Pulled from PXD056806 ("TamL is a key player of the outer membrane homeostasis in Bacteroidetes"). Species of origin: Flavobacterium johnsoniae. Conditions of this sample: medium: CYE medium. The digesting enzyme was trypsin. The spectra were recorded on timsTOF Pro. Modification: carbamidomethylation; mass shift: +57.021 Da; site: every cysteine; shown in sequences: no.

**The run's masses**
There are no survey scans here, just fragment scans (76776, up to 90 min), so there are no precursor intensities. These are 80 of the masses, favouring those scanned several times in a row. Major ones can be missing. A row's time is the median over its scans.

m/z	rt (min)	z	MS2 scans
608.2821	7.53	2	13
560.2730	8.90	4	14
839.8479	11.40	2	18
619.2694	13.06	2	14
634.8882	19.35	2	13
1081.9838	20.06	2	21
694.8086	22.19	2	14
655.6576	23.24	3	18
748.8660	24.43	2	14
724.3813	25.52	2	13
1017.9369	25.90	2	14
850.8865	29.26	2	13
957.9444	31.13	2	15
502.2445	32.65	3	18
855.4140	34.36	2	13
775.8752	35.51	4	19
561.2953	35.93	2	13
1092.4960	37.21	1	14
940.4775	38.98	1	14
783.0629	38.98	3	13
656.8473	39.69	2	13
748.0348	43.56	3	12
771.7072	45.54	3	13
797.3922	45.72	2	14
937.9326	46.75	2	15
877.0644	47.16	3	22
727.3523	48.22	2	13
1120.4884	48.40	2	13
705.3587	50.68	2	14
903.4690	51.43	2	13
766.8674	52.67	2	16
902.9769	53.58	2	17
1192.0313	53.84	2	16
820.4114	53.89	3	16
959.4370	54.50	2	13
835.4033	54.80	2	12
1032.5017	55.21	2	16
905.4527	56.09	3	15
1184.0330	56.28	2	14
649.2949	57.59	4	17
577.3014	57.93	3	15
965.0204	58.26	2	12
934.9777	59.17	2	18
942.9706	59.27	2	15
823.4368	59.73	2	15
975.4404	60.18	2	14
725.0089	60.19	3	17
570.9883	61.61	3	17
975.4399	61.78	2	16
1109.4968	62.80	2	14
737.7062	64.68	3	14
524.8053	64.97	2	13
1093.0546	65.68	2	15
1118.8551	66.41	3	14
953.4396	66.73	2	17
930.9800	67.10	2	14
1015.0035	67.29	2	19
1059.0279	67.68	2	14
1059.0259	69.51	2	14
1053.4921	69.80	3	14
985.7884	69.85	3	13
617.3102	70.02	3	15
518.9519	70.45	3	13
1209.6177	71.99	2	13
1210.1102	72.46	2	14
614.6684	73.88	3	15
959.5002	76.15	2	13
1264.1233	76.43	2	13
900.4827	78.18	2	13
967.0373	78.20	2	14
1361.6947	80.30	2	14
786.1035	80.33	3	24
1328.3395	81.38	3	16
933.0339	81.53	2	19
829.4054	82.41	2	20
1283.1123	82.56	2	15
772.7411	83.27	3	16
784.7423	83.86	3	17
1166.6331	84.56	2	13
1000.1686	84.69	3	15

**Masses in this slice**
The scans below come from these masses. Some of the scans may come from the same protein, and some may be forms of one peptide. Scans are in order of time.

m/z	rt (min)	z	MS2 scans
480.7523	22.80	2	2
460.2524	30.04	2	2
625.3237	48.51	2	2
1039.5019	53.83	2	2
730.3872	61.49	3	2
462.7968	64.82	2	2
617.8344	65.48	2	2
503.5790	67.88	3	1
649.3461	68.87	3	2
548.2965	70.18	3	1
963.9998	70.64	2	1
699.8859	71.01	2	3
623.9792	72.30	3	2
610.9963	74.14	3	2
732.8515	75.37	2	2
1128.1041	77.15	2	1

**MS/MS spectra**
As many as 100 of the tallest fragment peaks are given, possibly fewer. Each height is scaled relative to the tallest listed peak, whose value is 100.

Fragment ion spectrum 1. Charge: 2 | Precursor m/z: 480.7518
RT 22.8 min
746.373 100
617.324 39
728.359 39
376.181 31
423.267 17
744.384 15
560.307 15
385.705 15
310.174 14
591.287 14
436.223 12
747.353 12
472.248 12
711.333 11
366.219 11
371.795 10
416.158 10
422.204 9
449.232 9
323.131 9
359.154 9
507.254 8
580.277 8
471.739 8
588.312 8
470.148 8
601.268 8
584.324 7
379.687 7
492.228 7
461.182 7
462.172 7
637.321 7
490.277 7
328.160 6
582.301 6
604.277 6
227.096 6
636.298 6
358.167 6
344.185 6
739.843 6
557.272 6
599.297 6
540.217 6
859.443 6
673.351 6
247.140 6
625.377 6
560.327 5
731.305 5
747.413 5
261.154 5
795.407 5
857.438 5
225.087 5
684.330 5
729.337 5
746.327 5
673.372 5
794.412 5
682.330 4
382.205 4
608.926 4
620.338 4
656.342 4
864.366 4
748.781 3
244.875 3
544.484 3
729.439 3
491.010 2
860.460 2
Identified fragments:
261.154: y_2 +NK
376.181: y_3 +D
560.307: y_5 +AL
617.324: y_6 +G
746.373: y_7 +E
859.443: y_8 +L
344.185: b_3 +TLE
472.248: b_5 +GA
358.167: y_3-H2O
359.154: y_3-NH3
728.359: y_7-H2O
729.337: y_7-NH3
682.330: b_7-H2O
471.739: prec-H2O++
Best match: TLEGALDNK
Confidence: 0.99

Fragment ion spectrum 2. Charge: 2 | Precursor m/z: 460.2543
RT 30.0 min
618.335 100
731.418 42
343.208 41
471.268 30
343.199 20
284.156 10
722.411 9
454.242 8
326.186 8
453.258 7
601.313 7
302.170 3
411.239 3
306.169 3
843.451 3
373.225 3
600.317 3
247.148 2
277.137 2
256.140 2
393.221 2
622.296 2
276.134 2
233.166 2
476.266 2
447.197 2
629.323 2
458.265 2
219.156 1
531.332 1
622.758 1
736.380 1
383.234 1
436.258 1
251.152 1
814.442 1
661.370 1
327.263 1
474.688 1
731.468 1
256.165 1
Identified fragments:
343.208: y_3 +PAR
471.268: y_4 +Q
618.335: y_5 +F
731.418: y_6 +I
302.170: b_3 +STI
453.258: y_4-H2O
454.242: y_4-NH3
601.313: y_5-NH3
284.156: b_3-H2O
276.134: internal-FQ
Best match: STIFQPAR
Confidence: 0.99

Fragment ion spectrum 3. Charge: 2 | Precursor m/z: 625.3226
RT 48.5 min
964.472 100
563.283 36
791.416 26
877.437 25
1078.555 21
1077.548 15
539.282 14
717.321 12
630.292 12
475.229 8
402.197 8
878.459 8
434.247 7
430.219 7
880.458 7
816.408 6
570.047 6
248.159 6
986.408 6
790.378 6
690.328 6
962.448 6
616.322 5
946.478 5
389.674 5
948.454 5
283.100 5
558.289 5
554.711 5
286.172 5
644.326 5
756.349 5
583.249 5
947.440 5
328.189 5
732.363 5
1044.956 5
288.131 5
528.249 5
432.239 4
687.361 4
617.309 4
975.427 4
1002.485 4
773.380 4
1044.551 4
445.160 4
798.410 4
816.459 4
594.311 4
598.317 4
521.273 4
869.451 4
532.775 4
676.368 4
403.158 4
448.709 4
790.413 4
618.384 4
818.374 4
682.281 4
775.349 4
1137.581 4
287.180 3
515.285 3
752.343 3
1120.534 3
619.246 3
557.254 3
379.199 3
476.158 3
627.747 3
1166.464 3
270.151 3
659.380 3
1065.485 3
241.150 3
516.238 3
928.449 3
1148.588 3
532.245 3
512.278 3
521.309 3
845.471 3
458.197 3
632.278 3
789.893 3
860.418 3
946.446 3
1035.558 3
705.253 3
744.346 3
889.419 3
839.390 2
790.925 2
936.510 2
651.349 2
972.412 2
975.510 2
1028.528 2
Identified fragments:
248.159: y_2 +TK
434.247: y_3 +W
563.283: y_4 +E
676.368: y_5 +I
790.413: y_6 +N
877.437: y_7 +S
964.472: y_8 +S
1077.548: y_9 +L
539.282: y_9++
1148.588: y_10 +A
286.172: b_3 +TAL
687.361: b_7
816.408: b_8 +E
1002.485: b_9 +W
773.380: y_6-NH3
860.418: y_7-NH3
430.219: y_7-H2O++
946.478: y_8-H2O
947.440: y_8-NH3
557.254: b_6-NH3
798.410: b_8-H2O
616.322: prec-H2O++
288.131: internal-WT
402.197: internal-LSSN
Best match: TALSSNIEWTK
Confidence: 0.99

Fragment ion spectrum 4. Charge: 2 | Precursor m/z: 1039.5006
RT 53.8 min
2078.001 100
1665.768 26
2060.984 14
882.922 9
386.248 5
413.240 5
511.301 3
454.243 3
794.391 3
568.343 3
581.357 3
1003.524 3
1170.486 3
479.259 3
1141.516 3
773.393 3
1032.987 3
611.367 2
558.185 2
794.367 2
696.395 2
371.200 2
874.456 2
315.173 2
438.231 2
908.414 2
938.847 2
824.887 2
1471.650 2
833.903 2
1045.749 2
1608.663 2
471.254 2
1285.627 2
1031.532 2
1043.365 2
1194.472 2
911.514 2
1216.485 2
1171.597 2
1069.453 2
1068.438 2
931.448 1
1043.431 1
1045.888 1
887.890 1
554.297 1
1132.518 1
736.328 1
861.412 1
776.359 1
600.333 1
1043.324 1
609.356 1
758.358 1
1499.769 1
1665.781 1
Identified fragments:
438.231: y_4
794.391: y_8
908.414: y_9 +N
1068.438: y_10 +C
1665.768: y_16
882.922: y_17++ +V
413.240: b_4
609.356: b_6 +PV
696.395: b_7 +S
776.359: y_8-H2O
824.887: y_16-NH3++
2078.001: prec
Best match: AEIVPVSNVTCNGANNGSFK
Confidence: 0.90

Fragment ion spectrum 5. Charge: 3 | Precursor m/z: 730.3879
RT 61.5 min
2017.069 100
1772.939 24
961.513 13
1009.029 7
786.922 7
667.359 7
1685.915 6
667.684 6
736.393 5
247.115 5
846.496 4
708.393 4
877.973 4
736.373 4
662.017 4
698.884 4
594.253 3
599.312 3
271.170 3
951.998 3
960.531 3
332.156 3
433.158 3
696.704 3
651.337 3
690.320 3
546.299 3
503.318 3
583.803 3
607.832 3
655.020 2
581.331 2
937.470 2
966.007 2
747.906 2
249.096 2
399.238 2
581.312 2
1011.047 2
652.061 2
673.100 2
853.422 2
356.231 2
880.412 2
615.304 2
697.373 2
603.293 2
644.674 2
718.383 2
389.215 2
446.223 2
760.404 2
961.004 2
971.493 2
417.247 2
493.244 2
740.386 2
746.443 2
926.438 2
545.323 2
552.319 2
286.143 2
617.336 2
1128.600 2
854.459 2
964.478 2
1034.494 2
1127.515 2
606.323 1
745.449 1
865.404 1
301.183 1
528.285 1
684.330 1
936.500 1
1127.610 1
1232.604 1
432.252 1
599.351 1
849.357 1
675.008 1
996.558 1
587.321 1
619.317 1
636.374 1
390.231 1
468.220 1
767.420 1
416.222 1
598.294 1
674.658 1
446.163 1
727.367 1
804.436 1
Identified fragments:
390.231: y_3 +KDK
503.318: y_4 +I
745.449: y_6 +IE
846.496: y_7 +T
1127.610: y_10 +GSH
607.832: y_11++ +S
651.337: y_12++ +S
736.393: y_14++ +GL
786.922: y_15++ +T
1685.915: y_16 +I
1772.939: y_17 +S
2017.069: y_19 +PF
1009.029: y_19++
696.704: y_20+++ +A
617.336: b_6
718.383: b_7 +T
698.884: y_13-H2O++
877.973: y_17-H2O++
951.998: y_18-NH3++
599.312: b_6-H2O
Best match: TAPFSITGLSSGSHTIEIKDK
Confidence: 0.99

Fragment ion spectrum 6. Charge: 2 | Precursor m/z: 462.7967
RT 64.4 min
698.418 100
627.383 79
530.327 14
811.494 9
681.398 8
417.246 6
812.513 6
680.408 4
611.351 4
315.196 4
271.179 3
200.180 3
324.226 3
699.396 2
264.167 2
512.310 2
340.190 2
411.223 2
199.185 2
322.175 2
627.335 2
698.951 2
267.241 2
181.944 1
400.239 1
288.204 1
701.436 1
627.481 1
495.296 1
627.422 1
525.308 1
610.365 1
Identified fragments:
288.204: y_2 +LR
417.246: y_3 +E
530.327: y_4 +L
627.383: y_5 +P
698.418: y_6 +A
811.494: y_7 +I
271.179: y_2-NH3
512.310: y_4-H2O
610.365: y_5-NH3
680.408: y_6-H2O
681.398: y_6-NH3
411.223: internal-APLE
Best match: LIAPLELR
Confidence: 0.50
Also possible: ILAPLELR (prob. 0.50)
The I/L forms fit the peaks equally well.

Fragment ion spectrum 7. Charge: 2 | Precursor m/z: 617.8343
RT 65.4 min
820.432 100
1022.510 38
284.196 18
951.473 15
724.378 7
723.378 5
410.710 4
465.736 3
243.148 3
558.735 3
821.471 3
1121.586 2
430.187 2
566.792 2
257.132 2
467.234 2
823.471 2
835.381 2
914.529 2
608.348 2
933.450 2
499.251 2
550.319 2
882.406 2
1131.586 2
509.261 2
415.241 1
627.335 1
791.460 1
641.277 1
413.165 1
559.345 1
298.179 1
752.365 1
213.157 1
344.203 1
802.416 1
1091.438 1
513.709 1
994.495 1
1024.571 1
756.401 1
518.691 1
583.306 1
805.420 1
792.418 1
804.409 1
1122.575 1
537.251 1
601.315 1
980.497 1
Identified fragments:
723.378: y_6
820.432: y_7 +P
951.473: y_8 +M
1022.510: y_9 +A
1121.586: y_10 +V
213.157: b_2 +IV
284.196: b_3 +A
415.241: b_4 +M
802.416: y_7-H2O
933.450: y_8-H2O
467.234: y_8-H2O++
499.251: internal-PSSNL
Best match: IVAMPSSNLFR
Confidence: 0.99

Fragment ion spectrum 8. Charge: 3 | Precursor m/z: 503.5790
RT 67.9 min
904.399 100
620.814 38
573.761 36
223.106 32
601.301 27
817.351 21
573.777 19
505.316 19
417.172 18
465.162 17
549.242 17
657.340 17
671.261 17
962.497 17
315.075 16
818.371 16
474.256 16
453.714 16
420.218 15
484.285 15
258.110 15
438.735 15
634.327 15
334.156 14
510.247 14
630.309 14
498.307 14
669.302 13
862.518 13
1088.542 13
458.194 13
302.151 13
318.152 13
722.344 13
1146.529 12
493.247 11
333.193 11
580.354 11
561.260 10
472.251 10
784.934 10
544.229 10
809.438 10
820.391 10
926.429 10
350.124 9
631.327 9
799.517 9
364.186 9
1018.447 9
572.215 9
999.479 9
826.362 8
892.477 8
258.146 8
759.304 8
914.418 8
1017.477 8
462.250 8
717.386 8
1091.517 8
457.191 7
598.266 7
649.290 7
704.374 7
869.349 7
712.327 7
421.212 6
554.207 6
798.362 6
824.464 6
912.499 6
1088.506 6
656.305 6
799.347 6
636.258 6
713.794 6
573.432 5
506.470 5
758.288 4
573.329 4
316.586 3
Identified fragments:
333.193: y_2 +WK
601.301: y_4 +MH
817.351: y_6 +SE
904.399: y_7 +S
1017.477: y_8 +I
1088.506: y_9 +A
364.186: b_3 +SYL
421.212: b_4 +G
712.327: y_5-H2O
799.347: y_6-H2O
999.479: y_8-H2O
620.814: y_11-H2O++
223.106: a_2
Best match: SYLGAISSEMHWK
Confidence: 0.50
Also possible: SYLGALSSEMHWK (prob. 0.50)
The I/L forms fit the peaks equally well.

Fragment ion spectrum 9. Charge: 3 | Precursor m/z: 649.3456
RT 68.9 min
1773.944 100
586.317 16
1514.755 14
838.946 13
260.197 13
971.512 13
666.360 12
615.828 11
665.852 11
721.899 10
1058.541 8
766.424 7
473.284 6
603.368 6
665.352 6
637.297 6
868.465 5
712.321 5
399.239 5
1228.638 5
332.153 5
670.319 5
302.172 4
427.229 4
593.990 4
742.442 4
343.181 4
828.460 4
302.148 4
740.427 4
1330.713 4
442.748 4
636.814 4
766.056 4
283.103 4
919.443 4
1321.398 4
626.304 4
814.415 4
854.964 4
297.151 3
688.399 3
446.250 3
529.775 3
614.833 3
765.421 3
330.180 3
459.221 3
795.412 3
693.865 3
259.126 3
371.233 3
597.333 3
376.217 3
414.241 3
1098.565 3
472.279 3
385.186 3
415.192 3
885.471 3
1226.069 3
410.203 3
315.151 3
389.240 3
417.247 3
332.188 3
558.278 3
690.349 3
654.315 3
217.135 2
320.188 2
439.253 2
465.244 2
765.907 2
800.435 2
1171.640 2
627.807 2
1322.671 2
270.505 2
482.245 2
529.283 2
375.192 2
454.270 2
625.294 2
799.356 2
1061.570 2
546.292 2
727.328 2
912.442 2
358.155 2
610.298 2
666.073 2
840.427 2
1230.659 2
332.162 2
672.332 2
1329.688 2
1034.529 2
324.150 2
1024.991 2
Relative to scan 5, the neutral mass is about 243.13 Da lighter. Shifted by that mass, divided by the ion's charge: that scan's y_4 to 260.197 (y_2 here), y_7 to 603.368 (y_5 here), y_12++ to 529.775 (y_10++ here), y_14++ to 614.833 (y_12++ here), y_15++ to 665.352 (y_13++ here).
Identified fragments:
260.197: y_2 +IK
389.240: y_3 +E
603.368: y_5 +TI
740.427: y_6 +H
414.241: y_7++ +S
442.748: y_8++ +G
971.512: y_9 +S
1058.541: y_10 +S
529.775: y_10++
1171.640: y_11 +L
586.317: y_11++
1228.638: y_12 +G
614.833: y_12++
1329.688: y_13 +T
665.352: y_13++
721.899: y_14++ +I
765.421: y_15++ +S
838.946: y_16++ +F
1773.944: y_17 +P
672.332: b_14++
371.233: y_3-H2O
302.172: internal-SIT
332.162: internal-PFS
546.292: internal-PFSIT
Best match: TAPFSITGLSSGSHTIEIK
Confidence: 0.99

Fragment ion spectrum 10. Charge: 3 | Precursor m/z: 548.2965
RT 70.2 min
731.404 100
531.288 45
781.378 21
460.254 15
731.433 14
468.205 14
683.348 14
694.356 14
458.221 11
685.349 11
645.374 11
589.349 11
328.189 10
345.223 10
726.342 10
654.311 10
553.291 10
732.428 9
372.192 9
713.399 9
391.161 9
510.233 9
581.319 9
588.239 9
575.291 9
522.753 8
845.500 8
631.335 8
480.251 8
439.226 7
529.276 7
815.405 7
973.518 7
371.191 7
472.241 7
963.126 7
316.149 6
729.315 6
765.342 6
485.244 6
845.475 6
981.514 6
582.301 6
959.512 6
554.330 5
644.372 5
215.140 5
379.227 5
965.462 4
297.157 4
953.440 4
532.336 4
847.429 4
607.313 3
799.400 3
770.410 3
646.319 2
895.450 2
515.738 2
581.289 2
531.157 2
Identified fragments:
345.223: y_3 +AVR
460.254: y_4 +D
531.288: y_5 +A
644.372: y_6 +I
731.404: y_7 +S
371.191: b_3 +QLE
485.244: b_4 +N
799.400: b_7 +LNS
713.399: y_7-H2O
468.205: b_4-NH3
581.289: b_5-NH3
694.356: b_6-H2O
781.378: b_7-H2O
895.450: b_8-NH3
981.514: b_9-H2O
Best match: QLENLNSLSIADAVR
Confidence: 0.99

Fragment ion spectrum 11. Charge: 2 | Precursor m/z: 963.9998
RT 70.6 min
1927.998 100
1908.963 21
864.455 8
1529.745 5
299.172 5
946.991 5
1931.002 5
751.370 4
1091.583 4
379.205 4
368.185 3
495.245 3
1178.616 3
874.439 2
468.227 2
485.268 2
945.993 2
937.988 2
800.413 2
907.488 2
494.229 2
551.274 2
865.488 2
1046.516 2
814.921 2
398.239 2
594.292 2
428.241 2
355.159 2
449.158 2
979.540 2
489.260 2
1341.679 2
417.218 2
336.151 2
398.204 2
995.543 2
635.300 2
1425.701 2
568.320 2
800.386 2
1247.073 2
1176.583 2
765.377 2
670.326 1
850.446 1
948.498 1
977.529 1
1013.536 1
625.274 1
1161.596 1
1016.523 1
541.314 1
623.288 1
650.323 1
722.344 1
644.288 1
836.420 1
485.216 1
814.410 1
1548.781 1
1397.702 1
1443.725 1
Identified fragments:
379.205: y_3 +FGR
494.229: y_4 +D
623.288: y_5 +E
751.370: y_6 +K
864.455: y_7 +L
977.529: y_8 +L
1091.583: y_9 +N
1178.616: y_10 +S
1341.679: y_11 +Y
1529.745: y_13 +ST
765.377: y_13++
814.921: y_14++ +V
299.172: b_3 +LAN
398.239: b_4 +V
485.268: b_5 +S
836.420: b_8 +TYS
1548.781: b_14
1161.596: y_10-NH3
1425.701: y_12-NH3
568.320: b_6-H2O
1046.516: b_10-NH3
Best match: LANVSTYSNLLKEDFGR
Confidence: 0.99

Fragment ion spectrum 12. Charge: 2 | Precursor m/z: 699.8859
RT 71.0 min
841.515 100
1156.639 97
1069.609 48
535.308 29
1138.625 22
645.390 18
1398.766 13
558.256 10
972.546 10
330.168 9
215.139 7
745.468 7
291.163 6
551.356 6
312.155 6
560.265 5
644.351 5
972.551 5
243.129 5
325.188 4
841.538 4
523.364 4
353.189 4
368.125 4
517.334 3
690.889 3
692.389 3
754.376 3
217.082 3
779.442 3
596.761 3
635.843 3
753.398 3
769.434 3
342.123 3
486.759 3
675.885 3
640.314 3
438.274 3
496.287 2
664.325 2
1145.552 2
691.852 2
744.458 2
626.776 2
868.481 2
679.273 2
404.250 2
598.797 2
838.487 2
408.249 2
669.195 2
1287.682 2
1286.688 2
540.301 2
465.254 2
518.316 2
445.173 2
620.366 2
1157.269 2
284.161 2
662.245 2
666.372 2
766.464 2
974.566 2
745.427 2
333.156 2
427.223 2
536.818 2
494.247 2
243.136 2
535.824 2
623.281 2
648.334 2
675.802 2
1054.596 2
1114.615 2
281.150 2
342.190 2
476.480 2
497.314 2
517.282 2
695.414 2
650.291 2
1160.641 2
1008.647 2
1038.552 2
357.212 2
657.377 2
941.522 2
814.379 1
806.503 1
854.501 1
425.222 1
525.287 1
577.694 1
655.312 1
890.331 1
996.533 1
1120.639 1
Identified fragments:
291.163: y_3 +SGK
404.250: y_4 +L
517.334: y_5 +I
645.390: y_6 +Q
744.458: y_7 +V
841.515: y_8 +P
972.551: y_9 +M
1069.609: y_10 +P
535.308: y_10++
1156.639: y_11 +S
243.136: b_2 +IE
330.168: b_3 +S
427.223: b_4 +P
558.256: b_5 +M
655.312: b_6 +P
754.376: b_7 +V
1138.625: y_11-H2O
312.155: b_3-H2O
215.139: a_2
690.889: prec-H2O++
1398.766: prec
217.082: internal-ES
325.188: internal-PVQ
425.222: internal-PMPV
438.274: internal-PVQI
445.173: internal-ESPM
551.356: internal-PVQIL
Best match: IESPMPVQILSGK
Confidence: 0.99

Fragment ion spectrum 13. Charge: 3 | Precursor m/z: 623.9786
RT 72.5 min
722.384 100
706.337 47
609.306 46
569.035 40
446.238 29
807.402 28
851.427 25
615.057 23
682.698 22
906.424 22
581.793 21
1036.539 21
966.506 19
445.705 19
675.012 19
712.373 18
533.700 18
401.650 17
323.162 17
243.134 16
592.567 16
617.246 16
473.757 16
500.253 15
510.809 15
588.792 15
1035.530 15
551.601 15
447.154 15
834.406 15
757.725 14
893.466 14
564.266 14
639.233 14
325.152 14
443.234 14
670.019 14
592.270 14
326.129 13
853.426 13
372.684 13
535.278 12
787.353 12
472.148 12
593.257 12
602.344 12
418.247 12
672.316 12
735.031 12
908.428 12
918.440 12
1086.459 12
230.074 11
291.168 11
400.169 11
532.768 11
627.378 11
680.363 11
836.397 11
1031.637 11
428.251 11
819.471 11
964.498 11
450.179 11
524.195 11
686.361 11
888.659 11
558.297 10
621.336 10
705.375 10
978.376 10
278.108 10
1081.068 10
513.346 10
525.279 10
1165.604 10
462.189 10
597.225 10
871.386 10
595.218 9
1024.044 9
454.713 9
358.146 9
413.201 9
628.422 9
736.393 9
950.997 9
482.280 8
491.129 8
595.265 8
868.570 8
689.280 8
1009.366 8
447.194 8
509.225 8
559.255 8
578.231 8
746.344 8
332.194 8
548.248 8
Identified fragments:
332.194: y_3 +GQK
446.238: y_4 +N
609.306: y_5 +Y
722.384: y_6 +L
851.427: y_7 +E
964.498: y_8 +I
1035.530: y_9 +A
593.257: b_5
706.337: b_6 +I
906.424: b_8 +EA
592.270: y_5-NH3
834.406: y_7-NH3
473.757: y_8-H2O++
Best match: YSLDNIEAIELYNGQK
Confidence: 0.99

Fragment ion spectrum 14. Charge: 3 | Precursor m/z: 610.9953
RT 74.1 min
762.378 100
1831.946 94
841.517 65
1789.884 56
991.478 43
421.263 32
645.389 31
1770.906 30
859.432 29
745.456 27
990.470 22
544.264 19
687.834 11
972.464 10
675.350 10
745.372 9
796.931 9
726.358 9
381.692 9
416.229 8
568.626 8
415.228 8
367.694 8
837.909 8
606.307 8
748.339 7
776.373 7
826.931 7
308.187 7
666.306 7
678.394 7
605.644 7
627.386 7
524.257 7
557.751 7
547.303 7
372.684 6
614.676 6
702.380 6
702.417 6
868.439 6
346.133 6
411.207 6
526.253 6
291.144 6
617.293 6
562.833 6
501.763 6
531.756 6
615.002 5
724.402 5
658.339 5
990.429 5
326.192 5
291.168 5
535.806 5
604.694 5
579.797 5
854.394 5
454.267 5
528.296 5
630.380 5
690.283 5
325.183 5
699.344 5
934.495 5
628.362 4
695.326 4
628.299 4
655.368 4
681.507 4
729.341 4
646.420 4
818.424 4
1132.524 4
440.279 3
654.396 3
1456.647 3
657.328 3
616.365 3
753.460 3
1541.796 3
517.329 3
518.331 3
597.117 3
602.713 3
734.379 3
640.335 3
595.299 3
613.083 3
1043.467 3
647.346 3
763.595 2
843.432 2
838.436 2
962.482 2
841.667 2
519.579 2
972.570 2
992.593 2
Against scan 12, this peptide measures about 432.21 Da heavier. Shared peaks include that scan's y_3, y_5, y_6, y_8 and y_9. Shifted by that mass: scan 12's b_2 to 675.350 (b_5 here), b_3 to 762.378 (b_6 here), b_4 to 859.432 (b_7 here), b_5 to 990.470 (b_8 here).
Identified fragments:
291.168: y_3 +SGK
517.329: y_5 +IL
645.389: y_6 +Q
841.517: y_8 +PV
421.263: y_8++
972.570: y_9 +M
675.350: b_5
762.378: b_6 +S
381.692: b_6++
859.432: b_7 +P
990.470: b_8 +M
544.264: b_9++ +P
627.386: y_6-H2O
628.362: y_6-NH3
528.296: b_4-H2O
657.328: b_5-H2O
372.684: b_6-H2O++
972.464: b_8-H2O
734.379: a_6
962.482: a_8
Best match: EFRIESPMPVQILSGK
Confidence: 0.99

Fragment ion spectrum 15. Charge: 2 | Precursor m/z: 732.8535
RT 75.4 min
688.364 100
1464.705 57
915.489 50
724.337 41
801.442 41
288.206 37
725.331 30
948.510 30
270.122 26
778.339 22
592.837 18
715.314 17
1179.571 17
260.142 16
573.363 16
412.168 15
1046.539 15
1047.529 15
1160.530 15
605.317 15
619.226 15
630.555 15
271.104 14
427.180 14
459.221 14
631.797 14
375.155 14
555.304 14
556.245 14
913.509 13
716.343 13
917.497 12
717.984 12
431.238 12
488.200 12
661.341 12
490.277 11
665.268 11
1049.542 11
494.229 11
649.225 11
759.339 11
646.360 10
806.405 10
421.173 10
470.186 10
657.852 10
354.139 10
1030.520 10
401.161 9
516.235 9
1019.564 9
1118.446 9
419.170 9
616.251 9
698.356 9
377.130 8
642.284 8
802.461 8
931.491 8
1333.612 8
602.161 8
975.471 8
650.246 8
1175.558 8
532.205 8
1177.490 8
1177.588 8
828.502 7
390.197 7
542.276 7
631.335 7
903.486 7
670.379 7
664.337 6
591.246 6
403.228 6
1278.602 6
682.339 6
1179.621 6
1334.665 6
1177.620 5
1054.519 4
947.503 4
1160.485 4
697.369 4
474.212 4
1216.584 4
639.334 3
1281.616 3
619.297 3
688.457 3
Identified fragments:
288.206: y_2 +IR
403.228: y_3 +D
631.335: y_5 +EV
688.364: y_6 +G
801.442: y_7 +L
915.489: y_8 +N
1046.539: y_9 +M
1177.588: y_10 +M
1278.602: y_11 +T
419.170: b_3 +WTM
1177.490: b_10
1160.530: y_10-NH3
270.122: b_2-H2O
401.161: b_3-H2O
532.205: b_4-H2O
759.339: b_6-H2O
1160.485: b_10-NH3
260.142: a_2
724.337: prec-NH3++
377.130: internal-MMN
Best match: WTMMNLGEVDIR
Confidence: 0.99

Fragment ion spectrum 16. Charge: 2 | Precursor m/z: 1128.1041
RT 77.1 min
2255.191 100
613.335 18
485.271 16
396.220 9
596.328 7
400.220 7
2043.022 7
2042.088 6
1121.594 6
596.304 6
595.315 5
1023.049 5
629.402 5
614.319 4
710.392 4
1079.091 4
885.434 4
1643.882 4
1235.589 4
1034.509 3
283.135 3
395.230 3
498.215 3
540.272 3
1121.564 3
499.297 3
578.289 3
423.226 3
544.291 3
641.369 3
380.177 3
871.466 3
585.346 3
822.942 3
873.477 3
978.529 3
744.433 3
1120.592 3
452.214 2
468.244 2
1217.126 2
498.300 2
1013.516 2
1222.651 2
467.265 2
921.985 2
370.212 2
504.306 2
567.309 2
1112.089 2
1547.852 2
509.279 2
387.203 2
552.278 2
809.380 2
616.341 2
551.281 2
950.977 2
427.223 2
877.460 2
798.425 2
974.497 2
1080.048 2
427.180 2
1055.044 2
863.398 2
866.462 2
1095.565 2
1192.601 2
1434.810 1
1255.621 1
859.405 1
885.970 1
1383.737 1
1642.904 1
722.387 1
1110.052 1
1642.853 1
Identified fragments:
629.402: y_5
744.433: y_6 +D
873.477: y_7 +E
974.497: y_8 +T
1121.594: y_9 +F
1642.853: y_14
885.970: y_15++ +Q
2042.088: y_18 +SIA
485.271: b_5
613.335: b_6 +Q
710.392: b_7 +P
499.297: y_4-NH3
877.460: y_15-NH3++
283.135: b_3-H2O
396.220: b_4-H2O
467.265: b_5-H2O
468.244: b_5-NH3
595.315: b_6-H2O
596.304: b_6-NH3
2255.191: prec
370.212: internal-IQQ
400.220: internal-SIAQ
423.226: internal-PDPI
Best match: NVSIAQPDPIVFTEDIQQIK
Confidence: 0.90

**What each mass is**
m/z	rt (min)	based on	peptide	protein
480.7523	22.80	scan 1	TLEGALDNK	TonB-dependent receptor (A5FIR8)
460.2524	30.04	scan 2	STIFQPAR	TonB-dependent receptor (A5FIR8)
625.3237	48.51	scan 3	TALSSNIEWTK	TonB-dependent receptor (A5FIR8)
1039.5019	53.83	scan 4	AEIVPVSNVTCNGANNGSFK	sprB
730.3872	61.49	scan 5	TAPFSITGLSSGSHTIEIKDK	sprB
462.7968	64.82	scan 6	LIAPLELR (I or L uncertain)	sprB
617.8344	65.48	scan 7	IVAMPSSNLFR	TonB-dependent receptor (A5FIR8)
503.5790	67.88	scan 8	SYLGAISSEMHWK (I or L uncertain)	TonB-dependent receptor (A5FIR8)
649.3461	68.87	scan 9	TAPFSITGLSSGSHTIEIK	sprB
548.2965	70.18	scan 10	QLENLNSLSIADAVR	TonB-dependent receptor (A5FIR8)
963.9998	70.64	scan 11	LANVSTYSNLLKEDFGR	sprB
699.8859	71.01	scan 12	IESPMPVQILSGK	TonB-dependent receptor (A5FIR8)
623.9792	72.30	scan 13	YSLDNIEAIELYNGQK	TonB-dependent receptor (A5FIR8)
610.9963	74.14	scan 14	EFRIESPMPVQILSGK	TonB-dependent receptor (A5FIR8)
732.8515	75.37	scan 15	WTMMNLGEVDIR	TonB-dependent receptor (A5FIR8)
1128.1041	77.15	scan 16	NVSIAQPDPIVFTEDIQQIK	sprB

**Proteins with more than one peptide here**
- Scans 1, 2, 3, 7, 8, 10, 12, 13, 14 and 15: 10 peptides of TonB-dependent receptor (Fjoh_1875, A5FIR8). These scans cover residues 58-88, 139-162, 213-223, 337-345, 392-404 and 517-539 of its 681 residues.
- Scans 4, 5, 6, 9, 11 and 16: 6 peptides of SprB (sprB, A1E5U5). These scans cover residues 678-694, 909-928, 3040-3059, 3496-3516 and 5309-5316 of its 6497 residues.